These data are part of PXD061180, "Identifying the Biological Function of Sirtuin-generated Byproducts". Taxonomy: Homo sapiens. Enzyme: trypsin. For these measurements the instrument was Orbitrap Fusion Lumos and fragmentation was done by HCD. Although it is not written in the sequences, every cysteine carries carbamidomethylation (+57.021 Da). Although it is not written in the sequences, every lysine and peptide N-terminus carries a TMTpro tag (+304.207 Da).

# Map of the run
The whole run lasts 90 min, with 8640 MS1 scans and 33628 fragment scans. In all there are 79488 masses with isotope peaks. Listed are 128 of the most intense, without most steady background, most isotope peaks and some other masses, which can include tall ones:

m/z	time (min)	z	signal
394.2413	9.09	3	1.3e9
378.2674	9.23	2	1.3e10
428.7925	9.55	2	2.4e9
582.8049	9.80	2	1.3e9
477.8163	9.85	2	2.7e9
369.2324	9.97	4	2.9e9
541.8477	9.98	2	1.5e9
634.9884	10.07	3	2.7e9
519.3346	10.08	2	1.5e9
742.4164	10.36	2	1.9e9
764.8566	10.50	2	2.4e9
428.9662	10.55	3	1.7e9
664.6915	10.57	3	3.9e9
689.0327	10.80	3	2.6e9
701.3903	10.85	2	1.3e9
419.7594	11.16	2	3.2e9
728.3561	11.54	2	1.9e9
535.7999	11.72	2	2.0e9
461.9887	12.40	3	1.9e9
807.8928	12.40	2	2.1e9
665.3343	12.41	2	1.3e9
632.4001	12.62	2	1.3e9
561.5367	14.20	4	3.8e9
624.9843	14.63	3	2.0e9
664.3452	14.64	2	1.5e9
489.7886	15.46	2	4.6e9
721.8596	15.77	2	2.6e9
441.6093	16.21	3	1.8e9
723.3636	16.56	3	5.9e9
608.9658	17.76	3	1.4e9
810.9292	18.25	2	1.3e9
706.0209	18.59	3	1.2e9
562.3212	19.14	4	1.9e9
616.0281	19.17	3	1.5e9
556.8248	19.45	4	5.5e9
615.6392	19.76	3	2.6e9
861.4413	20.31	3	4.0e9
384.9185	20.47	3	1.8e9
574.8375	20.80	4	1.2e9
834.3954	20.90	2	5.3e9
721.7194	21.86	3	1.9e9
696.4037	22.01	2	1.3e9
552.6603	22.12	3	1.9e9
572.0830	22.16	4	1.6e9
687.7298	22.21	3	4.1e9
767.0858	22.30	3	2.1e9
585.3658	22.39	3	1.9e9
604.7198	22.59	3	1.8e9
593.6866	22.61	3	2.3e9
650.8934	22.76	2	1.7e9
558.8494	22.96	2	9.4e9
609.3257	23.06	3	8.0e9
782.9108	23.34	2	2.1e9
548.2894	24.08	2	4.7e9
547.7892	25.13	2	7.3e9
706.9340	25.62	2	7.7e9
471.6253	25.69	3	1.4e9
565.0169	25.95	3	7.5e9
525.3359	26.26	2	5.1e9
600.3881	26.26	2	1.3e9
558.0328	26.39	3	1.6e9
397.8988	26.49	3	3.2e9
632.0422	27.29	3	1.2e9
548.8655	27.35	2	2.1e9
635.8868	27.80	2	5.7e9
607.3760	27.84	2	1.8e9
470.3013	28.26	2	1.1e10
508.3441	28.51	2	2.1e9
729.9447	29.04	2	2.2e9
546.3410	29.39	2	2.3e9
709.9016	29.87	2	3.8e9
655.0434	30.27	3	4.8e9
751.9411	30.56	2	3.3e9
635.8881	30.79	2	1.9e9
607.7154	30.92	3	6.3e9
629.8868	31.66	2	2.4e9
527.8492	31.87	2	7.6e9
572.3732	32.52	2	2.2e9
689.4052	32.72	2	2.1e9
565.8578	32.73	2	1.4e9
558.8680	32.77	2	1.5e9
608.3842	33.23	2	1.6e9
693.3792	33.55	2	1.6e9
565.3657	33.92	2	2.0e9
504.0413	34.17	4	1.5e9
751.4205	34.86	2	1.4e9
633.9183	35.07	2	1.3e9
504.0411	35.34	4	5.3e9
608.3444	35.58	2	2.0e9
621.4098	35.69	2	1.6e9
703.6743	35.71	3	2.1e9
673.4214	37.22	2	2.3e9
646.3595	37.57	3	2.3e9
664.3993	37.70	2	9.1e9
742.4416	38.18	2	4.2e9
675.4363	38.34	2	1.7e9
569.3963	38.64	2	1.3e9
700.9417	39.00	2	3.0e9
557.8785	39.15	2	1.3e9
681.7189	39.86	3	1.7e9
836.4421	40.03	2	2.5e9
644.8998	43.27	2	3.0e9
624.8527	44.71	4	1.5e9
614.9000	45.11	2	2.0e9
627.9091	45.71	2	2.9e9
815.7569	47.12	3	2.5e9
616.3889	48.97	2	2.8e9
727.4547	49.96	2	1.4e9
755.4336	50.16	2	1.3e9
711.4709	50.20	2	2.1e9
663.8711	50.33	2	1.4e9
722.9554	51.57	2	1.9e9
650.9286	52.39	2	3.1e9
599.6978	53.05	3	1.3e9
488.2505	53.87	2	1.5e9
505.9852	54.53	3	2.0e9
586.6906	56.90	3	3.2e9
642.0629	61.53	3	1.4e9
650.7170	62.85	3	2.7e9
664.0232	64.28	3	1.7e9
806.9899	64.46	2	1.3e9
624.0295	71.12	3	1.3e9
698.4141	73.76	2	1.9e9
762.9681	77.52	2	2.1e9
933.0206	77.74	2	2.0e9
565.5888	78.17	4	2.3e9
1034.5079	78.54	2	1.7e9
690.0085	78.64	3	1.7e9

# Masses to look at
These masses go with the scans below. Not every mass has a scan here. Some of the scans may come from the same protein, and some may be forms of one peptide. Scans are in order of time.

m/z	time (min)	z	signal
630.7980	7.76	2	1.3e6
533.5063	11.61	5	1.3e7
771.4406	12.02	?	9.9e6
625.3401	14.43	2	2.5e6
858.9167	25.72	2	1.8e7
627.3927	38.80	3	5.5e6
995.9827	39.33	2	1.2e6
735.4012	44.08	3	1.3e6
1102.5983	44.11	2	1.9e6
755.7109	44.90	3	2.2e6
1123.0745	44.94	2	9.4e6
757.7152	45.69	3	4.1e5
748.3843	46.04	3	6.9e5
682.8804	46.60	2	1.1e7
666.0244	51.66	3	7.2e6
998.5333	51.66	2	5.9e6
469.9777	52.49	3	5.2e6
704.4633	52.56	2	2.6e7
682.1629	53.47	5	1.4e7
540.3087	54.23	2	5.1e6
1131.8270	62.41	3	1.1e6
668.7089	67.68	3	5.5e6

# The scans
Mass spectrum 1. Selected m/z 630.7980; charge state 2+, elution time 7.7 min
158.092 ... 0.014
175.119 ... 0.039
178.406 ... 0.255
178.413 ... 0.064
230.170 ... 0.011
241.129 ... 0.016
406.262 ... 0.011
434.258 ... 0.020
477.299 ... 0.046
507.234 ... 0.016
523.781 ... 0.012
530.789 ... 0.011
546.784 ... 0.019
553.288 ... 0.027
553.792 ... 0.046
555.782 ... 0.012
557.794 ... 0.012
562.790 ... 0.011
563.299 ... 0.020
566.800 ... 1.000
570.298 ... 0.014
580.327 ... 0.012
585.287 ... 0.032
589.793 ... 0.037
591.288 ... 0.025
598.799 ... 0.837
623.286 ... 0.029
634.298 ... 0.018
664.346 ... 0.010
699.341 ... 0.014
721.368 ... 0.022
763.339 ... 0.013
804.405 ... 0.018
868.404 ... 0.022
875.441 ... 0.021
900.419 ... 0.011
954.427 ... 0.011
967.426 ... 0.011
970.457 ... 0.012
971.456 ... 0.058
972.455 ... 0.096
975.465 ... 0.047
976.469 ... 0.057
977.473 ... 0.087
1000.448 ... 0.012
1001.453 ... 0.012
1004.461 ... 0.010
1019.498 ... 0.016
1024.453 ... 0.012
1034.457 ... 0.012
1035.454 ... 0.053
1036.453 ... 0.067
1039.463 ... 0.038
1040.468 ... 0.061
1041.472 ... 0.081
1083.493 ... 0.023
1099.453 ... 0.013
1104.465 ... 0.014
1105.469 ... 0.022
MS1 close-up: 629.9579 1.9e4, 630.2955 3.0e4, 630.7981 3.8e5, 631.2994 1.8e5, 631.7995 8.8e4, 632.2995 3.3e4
Suggested sequence: EETGM[Oxidation]AM[Oxidation]R - 90%
Assignments:
158.092 y1-NH3+
175.119 y1+
406.262 a1+
434.258 b1+
563.299 b2+
598.799 parent-CH4SO++
634.298 y6-CH4SO+
664.346 b3+
721.368 b4+
763.339 y7-CH4SO+
804.405 b5-CH4SO+
868.404 b5+
875.441 b6-CH4SO+

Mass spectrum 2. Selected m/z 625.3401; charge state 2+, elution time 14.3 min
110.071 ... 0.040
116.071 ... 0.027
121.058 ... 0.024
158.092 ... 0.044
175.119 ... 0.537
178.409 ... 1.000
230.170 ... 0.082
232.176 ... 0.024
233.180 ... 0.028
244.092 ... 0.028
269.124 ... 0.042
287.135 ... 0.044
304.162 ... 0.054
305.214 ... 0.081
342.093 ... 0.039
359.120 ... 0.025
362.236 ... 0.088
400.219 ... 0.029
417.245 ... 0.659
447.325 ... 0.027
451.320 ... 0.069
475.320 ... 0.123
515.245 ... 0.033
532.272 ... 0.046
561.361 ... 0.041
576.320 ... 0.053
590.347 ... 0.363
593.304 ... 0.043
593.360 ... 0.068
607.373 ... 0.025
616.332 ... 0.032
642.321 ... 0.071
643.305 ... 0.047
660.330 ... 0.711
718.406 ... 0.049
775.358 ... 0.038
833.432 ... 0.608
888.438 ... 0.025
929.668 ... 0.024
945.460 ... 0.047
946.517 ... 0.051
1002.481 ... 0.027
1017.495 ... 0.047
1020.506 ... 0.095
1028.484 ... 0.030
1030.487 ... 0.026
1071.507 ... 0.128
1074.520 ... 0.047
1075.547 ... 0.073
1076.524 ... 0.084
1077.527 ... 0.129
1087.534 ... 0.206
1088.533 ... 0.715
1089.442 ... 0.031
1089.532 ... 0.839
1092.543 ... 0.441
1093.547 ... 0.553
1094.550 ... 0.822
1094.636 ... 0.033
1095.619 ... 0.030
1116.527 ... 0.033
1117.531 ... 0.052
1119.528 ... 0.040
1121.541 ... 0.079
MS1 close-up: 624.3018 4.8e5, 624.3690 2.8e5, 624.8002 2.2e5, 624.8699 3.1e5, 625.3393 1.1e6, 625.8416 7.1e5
Suggested sequence: GIDQDIER - 99%
Assignments:
158.092 y1-NH3+
175.119 y1+
287.135 y2-NH3+
304.162 y2+
305.214 intact tag
359.120 internal-DQD
362.236 b1+
400.219 y3-NH3+
417.245 y3+
447.325 a2+
475.320 b2+
515.245 y4-NH3+
532.272 y4+
590.347 b3+
616.332 parent-H2O++
642.321 y5-H2O+
643.305 y5-NH3+
660.330 y5+
718.406 b4+
775.358 y6+
833.432 b5+
888.438 y7+
946.517 b6+

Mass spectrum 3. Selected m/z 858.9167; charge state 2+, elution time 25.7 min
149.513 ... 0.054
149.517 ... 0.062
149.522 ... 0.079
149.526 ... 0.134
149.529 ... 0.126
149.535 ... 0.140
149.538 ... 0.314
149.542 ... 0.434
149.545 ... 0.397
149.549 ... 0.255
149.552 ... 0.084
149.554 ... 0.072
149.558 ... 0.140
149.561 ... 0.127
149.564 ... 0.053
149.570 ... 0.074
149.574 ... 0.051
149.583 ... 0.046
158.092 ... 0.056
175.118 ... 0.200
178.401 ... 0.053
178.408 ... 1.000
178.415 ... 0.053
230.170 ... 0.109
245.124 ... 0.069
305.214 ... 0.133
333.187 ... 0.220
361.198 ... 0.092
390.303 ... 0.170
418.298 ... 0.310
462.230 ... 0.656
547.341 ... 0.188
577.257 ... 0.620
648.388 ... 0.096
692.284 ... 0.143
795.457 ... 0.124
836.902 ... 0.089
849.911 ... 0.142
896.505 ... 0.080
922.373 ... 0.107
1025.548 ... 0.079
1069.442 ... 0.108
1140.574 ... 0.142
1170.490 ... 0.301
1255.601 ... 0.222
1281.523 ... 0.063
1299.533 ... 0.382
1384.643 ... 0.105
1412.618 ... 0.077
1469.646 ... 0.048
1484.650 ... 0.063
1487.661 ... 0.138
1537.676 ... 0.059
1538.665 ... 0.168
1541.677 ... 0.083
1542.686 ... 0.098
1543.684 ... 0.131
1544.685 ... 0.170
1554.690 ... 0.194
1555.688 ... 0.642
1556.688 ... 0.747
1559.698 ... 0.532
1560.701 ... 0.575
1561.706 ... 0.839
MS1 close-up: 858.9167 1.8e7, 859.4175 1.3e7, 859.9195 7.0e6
Suggested sequence: IETFTEDDEASR - 99%
Assignments:
158.092 y1-NH3+
175.118 y1+
245.124 y2-NH3+
305.214 intact tag
333.187 y3+
390.303 a1+
418.298 b1+
462.230 y4+
547.341 b2+
577.257 y5+
648.388 b3+
692.284 y6+
795.457 b4+
849.911 parent-H2O++
896.505 b5+
922.373 y8+
1025.548 b6+
1069.442 y9+
1140.574 b7+
1170.490 y10+
1255.601 b8+
1281.523 y11-H2O+
1299.533 y11+
1384.643 b9+

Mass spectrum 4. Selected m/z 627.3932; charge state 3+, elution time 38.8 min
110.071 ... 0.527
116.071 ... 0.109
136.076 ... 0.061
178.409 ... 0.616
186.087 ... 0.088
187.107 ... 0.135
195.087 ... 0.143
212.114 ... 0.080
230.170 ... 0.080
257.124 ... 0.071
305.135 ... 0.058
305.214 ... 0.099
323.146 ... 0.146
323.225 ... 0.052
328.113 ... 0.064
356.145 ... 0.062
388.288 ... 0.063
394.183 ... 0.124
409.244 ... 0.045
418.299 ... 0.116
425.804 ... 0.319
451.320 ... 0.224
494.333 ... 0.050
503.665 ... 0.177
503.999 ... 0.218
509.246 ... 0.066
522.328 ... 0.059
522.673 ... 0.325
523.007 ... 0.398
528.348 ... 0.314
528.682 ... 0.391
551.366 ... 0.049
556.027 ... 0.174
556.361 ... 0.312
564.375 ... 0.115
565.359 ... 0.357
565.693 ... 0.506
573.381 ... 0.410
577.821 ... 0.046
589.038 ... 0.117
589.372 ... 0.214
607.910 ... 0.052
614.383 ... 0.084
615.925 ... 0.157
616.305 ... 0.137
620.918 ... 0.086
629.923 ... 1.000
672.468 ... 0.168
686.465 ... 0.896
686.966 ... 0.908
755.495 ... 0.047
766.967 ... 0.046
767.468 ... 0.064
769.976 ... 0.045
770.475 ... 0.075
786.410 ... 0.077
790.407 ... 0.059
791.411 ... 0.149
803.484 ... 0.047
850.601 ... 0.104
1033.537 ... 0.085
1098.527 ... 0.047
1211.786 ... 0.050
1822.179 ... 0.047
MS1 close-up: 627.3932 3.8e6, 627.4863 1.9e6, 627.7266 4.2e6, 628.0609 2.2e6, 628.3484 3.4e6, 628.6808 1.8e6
Suggested sequence: LKPPTLIHGQAP - 98%
Assignments:
110.071 imm. H
116.071 y1+
187.107 y2+
257.124 internal-GQA
305.214 intact tag
323.146 internal-HGQ
394.183 internal-HGQA
409.244 internal-PPTL
418.299 b1+
425.804 b2++
509.246 y5+
522.328 internal-PPTLI
564.375 b5-H2O++
573.381 b5++
620.918 b6-H2O++
629.923 b6++
686.465 b7++
686.966 b7++ M+1
850.601 b2+

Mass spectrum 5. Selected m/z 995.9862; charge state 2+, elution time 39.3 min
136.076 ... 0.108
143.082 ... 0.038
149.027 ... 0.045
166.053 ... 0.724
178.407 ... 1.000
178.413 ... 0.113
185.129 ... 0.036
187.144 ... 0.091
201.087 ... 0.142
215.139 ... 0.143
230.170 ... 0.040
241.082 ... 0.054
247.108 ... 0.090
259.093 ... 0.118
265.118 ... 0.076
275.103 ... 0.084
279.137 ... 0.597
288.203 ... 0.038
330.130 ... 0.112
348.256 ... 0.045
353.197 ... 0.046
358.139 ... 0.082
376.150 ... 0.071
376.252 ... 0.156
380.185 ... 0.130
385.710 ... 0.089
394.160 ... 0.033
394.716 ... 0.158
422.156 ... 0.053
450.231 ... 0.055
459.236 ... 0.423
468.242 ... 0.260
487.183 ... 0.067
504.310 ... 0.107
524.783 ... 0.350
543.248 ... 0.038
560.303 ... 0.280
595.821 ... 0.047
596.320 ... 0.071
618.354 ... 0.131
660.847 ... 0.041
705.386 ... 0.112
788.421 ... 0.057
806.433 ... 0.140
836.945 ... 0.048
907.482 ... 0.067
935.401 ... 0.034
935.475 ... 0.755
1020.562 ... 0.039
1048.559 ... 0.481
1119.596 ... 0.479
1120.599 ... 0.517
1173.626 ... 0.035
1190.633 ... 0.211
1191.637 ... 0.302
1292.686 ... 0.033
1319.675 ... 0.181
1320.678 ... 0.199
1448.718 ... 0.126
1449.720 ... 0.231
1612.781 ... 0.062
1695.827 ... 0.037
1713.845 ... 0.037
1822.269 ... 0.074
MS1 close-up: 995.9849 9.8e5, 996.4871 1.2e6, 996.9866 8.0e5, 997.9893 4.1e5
Suggested sequence: AQNSTELAAEEYTLM[Oxidation] - 99%
Assignments:
136.076 imm. Y
143.082 internal-AA
166.053 y1+
185.129 internal-LA
201.087 internal-AE
215.139 y2-CH4SO+
241.082 internal-EE-H2O
247.108 internal-YT-H2O
259.093 internal-EE
265.118 internal-YT
279.137 y2+
330.130 internal-AEE
348.256 a1+
376.150 internal-EYT-H2O
376.252 b1+
380.185 y3+
394.160 internal-EYT
422.156 internal-EEY
504.310 b2+
543.248 y4+
618.354 b3+
705.386 b4+
788.421 b5-H2O+
806.433 b5+
907.482 a6+
935.475 b6+
1020.562 a7+
1048.559 b7+
1119.596 b8+
1120.599 b8+ M+1
1190.633 b9+
1191.637 b9+ M+1
1319.675 b10+
1320.678 b10+ M+1
1448.718 b11+

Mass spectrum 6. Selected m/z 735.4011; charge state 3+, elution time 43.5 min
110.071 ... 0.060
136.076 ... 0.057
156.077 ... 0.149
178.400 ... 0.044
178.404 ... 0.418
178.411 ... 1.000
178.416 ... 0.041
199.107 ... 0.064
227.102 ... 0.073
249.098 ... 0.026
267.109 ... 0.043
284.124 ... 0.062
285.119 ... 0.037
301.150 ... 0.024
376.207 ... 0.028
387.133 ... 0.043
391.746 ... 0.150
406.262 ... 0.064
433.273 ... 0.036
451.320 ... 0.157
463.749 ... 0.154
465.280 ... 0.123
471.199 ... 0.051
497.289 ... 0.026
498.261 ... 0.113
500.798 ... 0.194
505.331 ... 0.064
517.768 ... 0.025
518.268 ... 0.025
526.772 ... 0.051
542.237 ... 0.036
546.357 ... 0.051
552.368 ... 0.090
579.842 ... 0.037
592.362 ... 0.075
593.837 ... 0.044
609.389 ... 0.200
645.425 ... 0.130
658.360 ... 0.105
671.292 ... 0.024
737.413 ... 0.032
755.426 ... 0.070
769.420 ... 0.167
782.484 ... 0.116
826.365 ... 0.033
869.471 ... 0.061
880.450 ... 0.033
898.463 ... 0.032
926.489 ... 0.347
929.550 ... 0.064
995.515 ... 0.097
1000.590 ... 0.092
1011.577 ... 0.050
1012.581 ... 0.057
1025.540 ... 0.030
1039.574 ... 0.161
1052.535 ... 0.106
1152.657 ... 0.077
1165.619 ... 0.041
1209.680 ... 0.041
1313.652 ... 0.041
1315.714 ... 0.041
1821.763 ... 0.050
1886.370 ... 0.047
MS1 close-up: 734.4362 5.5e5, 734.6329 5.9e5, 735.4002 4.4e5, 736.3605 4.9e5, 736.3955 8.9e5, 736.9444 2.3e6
Suggested sequence: TVSYNGILGPECGTK - 99%
Assignments:
136.076 imm. Y
284.124 internal-GPE
376.207 y4-H2O++
387.133 internal-PEC
406.262 b1+
451.320 y1+
498.261 y6++
505.331 b2+
517.768 y7-H2O++
518.268 y7-H2O++ M+1
526.772 y7++
552.368 y2+
592.362 b3+
609.389 y3+
737.413 b4-H2O+
755.426 b4+
769.420 y4+
869.471 b5+
880.450 y5-H2O+
898.463 y5+
926.489 b6+
995.515 y6+
1011.577 a7+
1012.581 a7+ M+1
1039.574 b7+
1052.535 y7+
1152.657 b8+
1165.619 y8+
1209.680 b9+

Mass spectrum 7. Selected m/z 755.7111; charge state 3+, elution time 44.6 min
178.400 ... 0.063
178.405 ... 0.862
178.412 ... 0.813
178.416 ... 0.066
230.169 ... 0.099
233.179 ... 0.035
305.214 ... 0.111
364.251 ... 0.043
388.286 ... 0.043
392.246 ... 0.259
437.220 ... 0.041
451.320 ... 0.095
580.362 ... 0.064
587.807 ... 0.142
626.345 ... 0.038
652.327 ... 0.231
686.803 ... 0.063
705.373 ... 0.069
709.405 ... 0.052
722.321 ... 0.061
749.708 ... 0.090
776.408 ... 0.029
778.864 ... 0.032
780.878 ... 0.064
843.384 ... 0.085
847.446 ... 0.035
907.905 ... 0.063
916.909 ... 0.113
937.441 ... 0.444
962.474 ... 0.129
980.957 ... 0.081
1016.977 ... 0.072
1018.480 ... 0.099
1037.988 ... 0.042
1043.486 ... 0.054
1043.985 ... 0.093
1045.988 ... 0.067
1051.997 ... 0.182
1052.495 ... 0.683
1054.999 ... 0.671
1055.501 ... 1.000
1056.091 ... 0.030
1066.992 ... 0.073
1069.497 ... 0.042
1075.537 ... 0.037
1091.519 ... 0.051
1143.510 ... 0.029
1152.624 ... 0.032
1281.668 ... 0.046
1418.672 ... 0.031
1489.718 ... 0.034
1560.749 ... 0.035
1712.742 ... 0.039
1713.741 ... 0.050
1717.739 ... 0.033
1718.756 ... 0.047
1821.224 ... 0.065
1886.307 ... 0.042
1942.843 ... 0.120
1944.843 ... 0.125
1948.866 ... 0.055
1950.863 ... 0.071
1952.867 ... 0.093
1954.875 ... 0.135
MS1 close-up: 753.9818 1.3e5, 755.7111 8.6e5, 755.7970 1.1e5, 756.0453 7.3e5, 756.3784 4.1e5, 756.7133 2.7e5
Suggested sequence: no peptide assigned

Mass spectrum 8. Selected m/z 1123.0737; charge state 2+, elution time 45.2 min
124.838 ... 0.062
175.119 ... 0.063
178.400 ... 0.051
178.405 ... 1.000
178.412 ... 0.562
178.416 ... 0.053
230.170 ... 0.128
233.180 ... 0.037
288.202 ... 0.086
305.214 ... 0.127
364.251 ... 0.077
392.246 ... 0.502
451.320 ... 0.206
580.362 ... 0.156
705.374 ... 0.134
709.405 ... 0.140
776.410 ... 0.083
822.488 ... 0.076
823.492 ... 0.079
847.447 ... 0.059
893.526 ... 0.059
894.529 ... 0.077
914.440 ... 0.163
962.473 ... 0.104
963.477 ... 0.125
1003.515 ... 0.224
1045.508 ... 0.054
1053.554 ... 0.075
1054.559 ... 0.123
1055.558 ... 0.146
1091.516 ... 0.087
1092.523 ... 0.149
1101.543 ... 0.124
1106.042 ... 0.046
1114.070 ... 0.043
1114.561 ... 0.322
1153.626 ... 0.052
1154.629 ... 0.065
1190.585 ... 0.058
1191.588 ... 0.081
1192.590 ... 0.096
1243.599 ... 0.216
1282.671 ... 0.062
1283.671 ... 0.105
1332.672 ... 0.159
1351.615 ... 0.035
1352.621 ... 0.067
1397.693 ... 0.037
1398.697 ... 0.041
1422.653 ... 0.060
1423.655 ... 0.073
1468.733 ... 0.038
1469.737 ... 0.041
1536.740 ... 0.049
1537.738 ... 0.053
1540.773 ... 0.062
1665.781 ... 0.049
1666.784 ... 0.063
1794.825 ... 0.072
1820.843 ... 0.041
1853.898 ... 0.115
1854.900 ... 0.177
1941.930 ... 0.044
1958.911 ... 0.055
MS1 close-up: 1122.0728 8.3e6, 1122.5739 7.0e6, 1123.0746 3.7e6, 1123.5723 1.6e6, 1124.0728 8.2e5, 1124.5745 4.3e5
Suggested sequence: SPSEAADEVCALEEK via the M+2 peak - 99%
Assignments:
305.214 intact tag
364.251 a1+
392.246 b1+
451.320 y1+
580.362 y2+
705.374 b4+
709.405 y3+
776.410 b5+
822.488 y4+
823.492 y4+ M+1
847.447 b6+
893.526 y5+
894.529 y5+ M+1
962.473 b7+
963.477 b7+ M+1
1053.554 y6+
1054.559 y6+ M+1
1055.558 y6+ M+2
1091.516 b8+
1092.523 b8+ M+1
1190.585 b9+
1191.588 b9+ M+1
1192.590 b9+ M+2

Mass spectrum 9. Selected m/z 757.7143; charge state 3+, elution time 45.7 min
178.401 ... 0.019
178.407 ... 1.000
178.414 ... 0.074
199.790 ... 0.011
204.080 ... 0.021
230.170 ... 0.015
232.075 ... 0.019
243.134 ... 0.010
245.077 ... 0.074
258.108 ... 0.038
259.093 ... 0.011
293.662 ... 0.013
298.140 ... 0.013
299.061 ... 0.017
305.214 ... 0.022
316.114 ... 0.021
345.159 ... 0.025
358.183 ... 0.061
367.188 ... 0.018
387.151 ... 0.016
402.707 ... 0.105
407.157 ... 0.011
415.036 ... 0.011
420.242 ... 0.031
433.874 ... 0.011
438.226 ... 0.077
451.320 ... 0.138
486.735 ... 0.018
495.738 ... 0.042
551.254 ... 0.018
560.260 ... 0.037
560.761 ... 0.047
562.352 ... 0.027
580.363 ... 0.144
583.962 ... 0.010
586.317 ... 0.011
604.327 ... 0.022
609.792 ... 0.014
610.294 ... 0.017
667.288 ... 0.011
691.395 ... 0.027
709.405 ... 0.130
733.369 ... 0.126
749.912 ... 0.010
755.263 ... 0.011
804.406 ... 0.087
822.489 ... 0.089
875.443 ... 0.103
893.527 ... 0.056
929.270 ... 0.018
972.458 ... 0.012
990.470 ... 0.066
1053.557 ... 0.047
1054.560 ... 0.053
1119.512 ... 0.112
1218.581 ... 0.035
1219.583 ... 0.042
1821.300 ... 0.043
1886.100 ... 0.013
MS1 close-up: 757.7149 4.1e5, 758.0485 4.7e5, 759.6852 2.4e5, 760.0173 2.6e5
Suggested sequence: S[Formyl]PSEAADEVCALEEK - 85% or other - 15%
Assignments:
258.108 internal-AAD
305.214 intact tag
316.114 internal-ADE
345.159 internal-CAL
387.151 internal-EAAD
420.242 b1+
451.320 y1+
562.352 y2-H2O+
580.363 y2+
586.317 b3-H2O+
604.327 b3+
691.395 y3-H2O+
709.405 y3+
733.369 b4+
804.406 b5+
822.489 y4+
875.443 b6+
893.527 y5+
972.458 b7-H2O+
990.470 b7+
1053.557 y6+
1054.560 y6+ M+1
1119.512 b8+
1218.581 b9+
1219.583 b9+ M+1

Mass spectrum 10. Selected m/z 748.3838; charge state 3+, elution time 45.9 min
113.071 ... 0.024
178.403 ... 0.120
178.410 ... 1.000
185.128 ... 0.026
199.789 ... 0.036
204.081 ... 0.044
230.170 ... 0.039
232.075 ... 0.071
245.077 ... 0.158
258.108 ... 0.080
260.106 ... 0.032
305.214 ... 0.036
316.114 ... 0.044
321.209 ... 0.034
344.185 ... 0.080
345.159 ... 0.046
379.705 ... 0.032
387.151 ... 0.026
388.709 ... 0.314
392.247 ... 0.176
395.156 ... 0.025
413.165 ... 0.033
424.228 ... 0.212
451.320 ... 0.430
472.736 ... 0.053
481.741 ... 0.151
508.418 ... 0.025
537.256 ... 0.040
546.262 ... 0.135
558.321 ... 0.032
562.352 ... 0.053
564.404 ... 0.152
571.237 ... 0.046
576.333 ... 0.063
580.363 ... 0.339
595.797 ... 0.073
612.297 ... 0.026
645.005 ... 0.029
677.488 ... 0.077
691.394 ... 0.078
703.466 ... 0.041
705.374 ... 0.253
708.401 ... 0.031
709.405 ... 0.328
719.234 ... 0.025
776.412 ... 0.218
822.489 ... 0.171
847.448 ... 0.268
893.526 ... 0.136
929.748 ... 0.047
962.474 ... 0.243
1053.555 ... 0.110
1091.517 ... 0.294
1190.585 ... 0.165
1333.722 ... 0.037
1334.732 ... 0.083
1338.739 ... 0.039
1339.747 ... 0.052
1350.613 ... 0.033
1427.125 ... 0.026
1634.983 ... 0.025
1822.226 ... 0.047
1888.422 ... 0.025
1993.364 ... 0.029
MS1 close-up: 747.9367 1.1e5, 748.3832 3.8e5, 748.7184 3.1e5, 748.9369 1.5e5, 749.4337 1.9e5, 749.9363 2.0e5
Against scan 9, this peptide measures about 27.99 Da lighter. Shared peaks include that scan's y1+, y2+, y3+, y4+, y5+ and y6+. Moved by the same mass: scan 9's b1+ to 392.247, b3+ to 576.333, b4+ to 705.374, b5+ to 776.412, b6+ to 847.448.
Suggested sequence: SPSEAADEVCALEEK - 99%
Assignments:
185.128 internal-AL
204.081 internal-CA-CO
232.075 internal-CA
245.077 internal-DE
258.108 internal-AAD
260.106 internal-VC
305.214 intact tag
316.114 internal-ADE
345.159 internal-CAL
387.151 internal-EAAD
392.247 b1+
451.320 y1+
558.321 b3-H2O+
562.352 y2-H2O+
571.237 internal-PSEAAD
576.333 b3+
580.363 y2+
691.394 y3-H2O+
705.374 b4+
709.405 y3+
776.412 b5+
822.489 y4+
847.448 b6+
893.526 y5+
962.474 b7+
1053.555 y6+
1091.517 b8+
1190.585 b9+
1350.613 b10+

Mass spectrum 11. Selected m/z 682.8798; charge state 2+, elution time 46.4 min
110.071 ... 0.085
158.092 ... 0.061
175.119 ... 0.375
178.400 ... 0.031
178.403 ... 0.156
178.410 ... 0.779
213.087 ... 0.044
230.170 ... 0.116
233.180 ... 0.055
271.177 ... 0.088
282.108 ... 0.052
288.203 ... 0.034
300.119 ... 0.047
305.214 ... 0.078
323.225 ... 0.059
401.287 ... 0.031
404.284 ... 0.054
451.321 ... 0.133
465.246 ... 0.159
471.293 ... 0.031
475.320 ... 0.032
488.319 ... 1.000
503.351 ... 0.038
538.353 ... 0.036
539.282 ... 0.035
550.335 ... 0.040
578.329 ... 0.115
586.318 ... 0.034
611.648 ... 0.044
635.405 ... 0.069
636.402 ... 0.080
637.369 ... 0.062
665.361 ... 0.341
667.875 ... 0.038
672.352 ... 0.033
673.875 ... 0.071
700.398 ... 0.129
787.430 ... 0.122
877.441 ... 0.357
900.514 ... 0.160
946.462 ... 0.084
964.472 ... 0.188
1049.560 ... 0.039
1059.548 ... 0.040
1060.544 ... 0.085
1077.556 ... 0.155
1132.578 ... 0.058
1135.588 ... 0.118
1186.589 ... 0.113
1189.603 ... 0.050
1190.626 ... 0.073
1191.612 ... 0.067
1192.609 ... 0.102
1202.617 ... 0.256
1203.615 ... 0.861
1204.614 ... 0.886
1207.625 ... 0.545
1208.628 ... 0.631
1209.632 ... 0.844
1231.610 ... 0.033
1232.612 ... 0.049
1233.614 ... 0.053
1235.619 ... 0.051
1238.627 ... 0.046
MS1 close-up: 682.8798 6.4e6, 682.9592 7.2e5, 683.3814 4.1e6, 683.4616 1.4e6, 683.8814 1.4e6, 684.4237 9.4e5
Suggested sequence: CLSPDSLLR - 99%
Assignments:
158.092 y1-NH3+
175.119 y1+
271.177 y2-NH3+
282.108 internal-SPD-H2O
288.203 y2+
300.119 internal-SPD
305.214 intact tag
401.287 y3+
465.246 b1+
471.293 y4-NH3+
488.319 y4+
550.335 a2+
578.329 b2+
586.318 y5-NH3+
637.369 a3+
665.361 b3+
673.875 parent-H2O++
700.398 y6+
787.430 y7+
877.441 b5+
900.514 y8+
946.462 b6-H2O+
964.472 b6+
1049.560 a7+
1059.548 b7-H2O+
1077.556 b7+

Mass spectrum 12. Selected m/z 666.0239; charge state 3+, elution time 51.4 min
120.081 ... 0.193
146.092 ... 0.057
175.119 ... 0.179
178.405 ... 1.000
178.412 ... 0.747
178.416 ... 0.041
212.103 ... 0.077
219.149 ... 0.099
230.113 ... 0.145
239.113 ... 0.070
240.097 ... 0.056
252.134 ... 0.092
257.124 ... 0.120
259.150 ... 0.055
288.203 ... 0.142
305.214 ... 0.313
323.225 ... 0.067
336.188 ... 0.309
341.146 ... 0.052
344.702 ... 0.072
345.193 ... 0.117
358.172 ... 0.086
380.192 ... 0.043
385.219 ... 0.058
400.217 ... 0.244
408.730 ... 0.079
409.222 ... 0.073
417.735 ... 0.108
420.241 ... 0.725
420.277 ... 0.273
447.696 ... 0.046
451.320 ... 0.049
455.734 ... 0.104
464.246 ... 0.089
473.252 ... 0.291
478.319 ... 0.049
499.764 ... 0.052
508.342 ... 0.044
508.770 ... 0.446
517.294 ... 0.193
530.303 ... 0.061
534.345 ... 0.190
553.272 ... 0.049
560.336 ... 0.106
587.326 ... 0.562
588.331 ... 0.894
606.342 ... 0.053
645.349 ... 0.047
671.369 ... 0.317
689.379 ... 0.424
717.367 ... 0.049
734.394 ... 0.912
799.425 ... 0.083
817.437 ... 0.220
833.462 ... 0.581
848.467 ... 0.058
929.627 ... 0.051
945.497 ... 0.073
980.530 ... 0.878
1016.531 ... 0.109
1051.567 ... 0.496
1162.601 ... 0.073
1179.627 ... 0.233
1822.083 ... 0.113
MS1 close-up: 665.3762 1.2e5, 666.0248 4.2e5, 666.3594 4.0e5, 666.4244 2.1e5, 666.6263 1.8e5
Suggested sequence: DPATQQAFVFGQNLR - 99%
Assignments:
120.081 imm. F
175.119 y1+
212.103 internal-TQ-H2O
230.113 internal-TQ
257.124 internal-QQ
288.203 y2+
305.214 intact tag
358.172 internal-TQQ
385.219 y3-NH3+
420.241 b1+
517.294 b2+
530.303 y4+
560.336 a3+
587.326 y5+
588.331 b3+
671.369 b4-H2O+
689.379 b4+
717.367 y6-NH3+
734.394 y6+
799.425 b5-H2O+
817.437 b5+
833.462 y7+
945.497 b6+
980.530 y8+
1016.531 b7+
1051.567 y9+
1162.601 y10-NH3+
1179.627 y10+

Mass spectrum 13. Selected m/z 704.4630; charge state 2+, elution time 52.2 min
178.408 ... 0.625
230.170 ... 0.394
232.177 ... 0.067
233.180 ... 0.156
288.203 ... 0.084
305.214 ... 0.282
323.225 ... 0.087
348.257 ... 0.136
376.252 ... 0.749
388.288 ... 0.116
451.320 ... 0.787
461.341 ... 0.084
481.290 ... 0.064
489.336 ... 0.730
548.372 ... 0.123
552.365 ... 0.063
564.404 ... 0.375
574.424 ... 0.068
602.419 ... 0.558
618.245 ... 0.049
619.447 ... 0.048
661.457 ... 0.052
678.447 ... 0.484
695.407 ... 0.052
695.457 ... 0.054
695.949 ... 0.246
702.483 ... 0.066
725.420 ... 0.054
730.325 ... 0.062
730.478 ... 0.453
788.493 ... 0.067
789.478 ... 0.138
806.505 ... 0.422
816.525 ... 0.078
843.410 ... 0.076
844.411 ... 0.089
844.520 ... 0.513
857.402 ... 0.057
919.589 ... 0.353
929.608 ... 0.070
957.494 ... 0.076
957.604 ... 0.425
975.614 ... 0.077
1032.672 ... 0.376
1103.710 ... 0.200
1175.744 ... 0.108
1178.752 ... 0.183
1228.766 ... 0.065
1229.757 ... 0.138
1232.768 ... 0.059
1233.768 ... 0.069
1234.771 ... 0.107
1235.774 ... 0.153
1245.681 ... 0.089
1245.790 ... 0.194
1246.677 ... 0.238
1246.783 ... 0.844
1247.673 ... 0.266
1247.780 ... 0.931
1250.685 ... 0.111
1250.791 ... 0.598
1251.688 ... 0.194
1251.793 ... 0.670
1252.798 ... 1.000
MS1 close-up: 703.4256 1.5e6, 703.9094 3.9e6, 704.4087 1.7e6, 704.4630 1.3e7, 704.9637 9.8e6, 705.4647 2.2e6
Suggested sequence: ALLQNLK - 99%
Assignments:
305.214 intact tag
348.257 a1+
376.252 b1+
451.320 y1+
461.341 a2+
489.336 b2+
564.404 y2+
574.424 a3+
602.419 b3+
678.447 y3+
695.457 parent-H2O++
695.949 parent-NH3++
702.483 a4+
730.478 b4+
788.493 y4-H2O+
789.478 y4-NH3+
806.505 y4+
816.525 a5+
844.520 b5+
919.589 y5+
929.608 a6+
957.604 b6+
1032.672 y6+

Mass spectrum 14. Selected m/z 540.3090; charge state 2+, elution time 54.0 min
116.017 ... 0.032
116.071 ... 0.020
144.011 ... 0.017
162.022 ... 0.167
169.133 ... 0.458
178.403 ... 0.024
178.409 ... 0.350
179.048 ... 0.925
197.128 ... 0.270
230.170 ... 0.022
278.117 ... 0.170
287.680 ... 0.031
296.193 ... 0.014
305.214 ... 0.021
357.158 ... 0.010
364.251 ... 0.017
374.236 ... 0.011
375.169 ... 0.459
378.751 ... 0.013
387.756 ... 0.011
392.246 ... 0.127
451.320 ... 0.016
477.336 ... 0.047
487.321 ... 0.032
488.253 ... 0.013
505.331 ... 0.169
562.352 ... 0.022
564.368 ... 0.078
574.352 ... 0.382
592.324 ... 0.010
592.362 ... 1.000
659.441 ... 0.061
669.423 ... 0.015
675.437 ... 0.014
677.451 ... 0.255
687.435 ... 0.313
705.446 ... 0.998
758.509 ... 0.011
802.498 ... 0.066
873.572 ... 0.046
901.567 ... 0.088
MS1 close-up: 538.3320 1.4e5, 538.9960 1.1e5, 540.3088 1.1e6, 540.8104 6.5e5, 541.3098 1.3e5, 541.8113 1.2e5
Suggested sequence: SLSLPVC - 99%
Assignments:
169.133 internal-PV-CO
179.048 y1+
197.128 internal-PV
278.117 y2+
305.214 intact tag
357.158 y3-H2O+
364.251 a1+
375.169 y3+
392.246 b1+
477.336 a2+
487.321 b2-H2O+
488.253 y4+
505.331 b2+
564.368 a3+
574.352 b3-H2O+
592.362 b3+
677.451 a4+
687.435 b4-H2O+
705.446 b4+
802.498 b5+
873.572 a6+
901.567 b6+

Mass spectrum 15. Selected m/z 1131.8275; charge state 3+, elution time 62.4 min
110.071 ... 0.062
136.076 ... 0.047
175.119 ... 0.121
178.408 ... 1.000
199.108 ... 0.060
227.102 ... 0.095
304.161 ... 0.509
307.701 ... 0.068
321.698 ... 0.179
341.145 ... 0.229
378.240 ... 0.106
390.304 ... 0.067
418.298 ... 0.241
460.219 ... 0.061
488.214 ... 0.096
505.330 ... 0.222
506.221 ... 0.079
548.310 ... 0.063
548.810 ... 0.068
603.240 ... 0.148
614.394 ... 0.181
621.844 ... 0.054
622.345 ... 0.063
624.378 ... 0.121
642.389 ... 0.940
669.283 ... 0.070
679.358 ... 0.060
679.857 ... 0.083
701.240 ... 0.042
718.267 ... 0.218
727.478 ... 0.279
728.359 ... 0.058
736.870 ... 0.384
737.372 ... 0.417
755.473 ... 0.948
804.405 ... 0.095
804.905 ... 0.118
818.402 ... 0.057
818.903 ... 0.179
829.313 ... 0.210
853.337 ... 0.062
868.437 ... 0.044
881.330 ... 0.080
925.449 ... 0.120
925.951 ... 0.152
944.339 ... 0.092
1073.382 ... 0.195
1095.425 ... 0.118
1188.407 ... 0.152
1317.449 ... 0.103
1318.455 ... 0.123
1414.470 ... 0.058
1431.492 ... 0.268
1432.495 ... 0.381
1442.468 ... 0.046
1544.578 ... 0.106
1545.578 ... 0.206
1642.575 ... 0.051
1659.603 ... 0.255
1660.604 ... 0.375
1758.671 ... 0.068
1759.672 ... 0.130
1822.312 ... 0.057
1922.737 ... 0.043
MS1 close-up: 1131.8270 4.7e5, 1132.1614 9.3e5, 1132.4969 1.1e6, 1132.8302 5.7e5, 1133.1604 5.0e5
Suggested sequence: ISHIPENFDDYVDINEDEDCYSDER - 99%
Assignments:
110.071 imm. H
136.076 imm. Y
175.119 y1+
199.108 internal-PE-CO
227.102 internal-PE
304.161 y2+
321.698 b3++
341.145 internal-PEN
378.240 b4++
390.304 a1+
418.298 b1+
488.214 y4-H2O+
505.330 b2+
506.221 y4+
548.310 b7++
548.810 b7++ M+1
603.240 internal-PENFD
614.394 a3+
621.844 b8++
622.345 b8++ M+1
624.378 b3-H2O+
642.389 b3+
669.283 y5+
679.358 b9++
679.857 b9++ M+1
718.267 internal-PENFDD
727.478 a4+
728.359 b10-NH3++
736.870 b10++
737.372 b10++ M+1
755.473 b4+
818.402 b11++
829.313 y6+
925.449 b13++
925.951 b13++ M+1
944.339 y7+
1073.382 y8+
1188.407 y9+
1317.449 y10+
1318.455 y10+ M+1
1414.470 y11-NH3+
1431.492 y11+
1432.495 y11+ M+1
1544.578 y12+
1642.575 y13-NH3+
1659.603 y13+
1660.604 y13+ M+1
1758.671 y14+
1759.672 y14+ M+1

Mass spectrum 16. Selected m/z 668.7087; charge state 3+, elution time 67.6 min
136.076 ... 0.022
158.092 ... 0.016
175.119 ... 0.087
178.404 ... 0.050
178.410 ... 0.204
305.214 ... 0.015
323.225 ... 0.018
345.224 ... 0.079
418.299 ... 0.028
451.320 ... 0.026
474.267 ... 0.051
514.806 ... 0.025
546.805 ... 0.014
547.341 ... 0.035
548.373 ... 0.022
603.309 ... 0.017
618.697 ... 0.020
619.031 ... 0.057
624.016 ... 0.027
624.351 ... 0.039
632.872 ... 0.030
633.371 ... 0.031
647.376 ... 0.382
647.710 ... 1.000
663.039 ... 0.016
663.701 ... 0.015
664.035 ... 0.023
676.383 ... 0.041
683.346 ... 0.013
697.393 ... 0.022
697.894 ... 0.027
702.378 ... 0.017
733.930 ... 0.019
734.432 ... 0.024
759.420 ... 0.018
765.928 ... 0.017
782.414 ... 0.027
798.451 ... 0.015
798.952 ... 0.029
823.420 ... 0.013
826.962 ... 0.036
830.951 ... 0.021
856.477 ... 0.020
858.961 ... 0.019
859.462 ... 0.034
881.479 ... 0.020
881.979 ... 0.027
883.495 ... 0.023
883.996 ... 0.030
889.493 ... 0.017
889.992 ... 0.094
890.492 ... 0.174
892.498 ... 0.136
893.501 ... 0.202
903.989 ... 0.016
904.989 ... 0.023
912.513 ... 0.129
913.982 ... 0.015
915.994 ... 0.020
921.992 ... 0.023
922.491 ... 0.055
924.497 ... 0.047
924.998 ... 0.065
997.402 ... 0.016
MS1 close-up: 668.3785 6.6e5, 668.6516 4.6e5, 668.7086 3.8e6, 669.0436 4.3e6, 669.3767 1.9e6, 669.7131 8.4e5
Suggested sequence: LEEM[Oxidation]LRPLVEEGLR - 99%
Assignments:
158.092 y1-NH3+
175.119 y1+
305.214 intact tag
345.224 y3+
418.299 b1+
474.267 y4+
546.805 b6++
547.341 b2+
603.309 y5+
647.376 parent-CH4SO+++
663.039 parent-NH3+++
676.383 b3+
702.378 y6+
759.420 b4-CH4SO+
765.928 b10++
823.420 b4+
858.961 b12++
859.462 b12++ M+1
912.513 y8+

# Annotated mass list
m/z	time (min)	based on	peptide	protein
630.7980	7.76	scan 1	EETGM[Oxidation]AM[Oxidation]R	TGM2
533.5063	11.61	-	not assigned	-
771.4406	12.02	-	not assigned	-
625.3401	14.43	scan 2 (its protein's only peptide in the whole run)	GIDQDIER	LYSMD4 (rests on one peptide)
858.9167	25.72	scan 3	IETFTEDDEASR	GCLC
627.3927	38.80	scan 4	LKPPTLIHGQAP	RANBP3
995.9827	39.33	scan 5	AQNSTELAAEEYTLM[Oxidation]	GCLC
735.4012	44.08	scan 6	TVSYNGILGPECGTK	TGM2
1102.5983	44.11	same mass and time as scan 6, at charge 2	TVSYNGILGPECGTK	TGM2
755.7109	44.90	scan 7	not assigned	-
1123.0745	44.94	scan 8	SPSEAADEVCALEEK via the M+2 peak	RANBP3
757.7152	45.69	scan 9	S[Formyl]PSEAADEVCALEEK	RANBP3
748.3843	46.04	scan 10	SPSEAADEVCALEEK	RANBP3
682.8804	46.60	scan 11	CLSPDSLLR	FBXL18
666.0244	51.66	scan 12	DPATQQAFVFGQNLR	RANBP3
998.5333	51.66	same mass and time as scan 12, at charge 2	DPATQQAFVFGQNLR	RANBP3
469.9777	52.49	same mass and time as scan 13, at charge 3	ALLQNLK	STX8
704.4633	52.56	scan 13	ALLQNLK	STX8
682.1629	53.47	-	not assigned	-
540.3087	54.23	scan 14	SLSLPVC	FBXL18
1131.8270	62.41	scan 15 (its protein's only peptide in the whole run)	ISHIPENFDDYVDINEDEDCYSDER	CEP350 (rests on one peptide)
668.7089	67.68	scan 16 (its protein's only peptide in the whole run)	LEEM[Oxidation]LRPLVEEGLR	ALAD (rests on one peptide)

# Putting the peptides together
- Scans 1 and 6: 2 peptides of Protein-glutamine gamma-glutamyltransferase 2 (TGM2, P21980). These scans cover residues 469-476 and 513-527 of its 687 residues.
- Scans 3 and 5: 2 peptides of Glutamate--cysteine ligase catalytic subunit (GCLC, P48506). These scans cover residues 218-229 and 504-518 of its 637 residues.
- Scans 4, 8, 9, 10 and 12: 3 peptides of Ran-binding protein 3 (RANBP3, Q9H6Z4). These scans cover residues 144-155, 219-233 and 253-267 of its 567 residues.
- Scans 11 and 14: 2 peptides of F-box/LRR-repeat protein 18 (FBXL18, Q96ME1). These scans cover residues 356-364 and 417-423 of its 718 residues.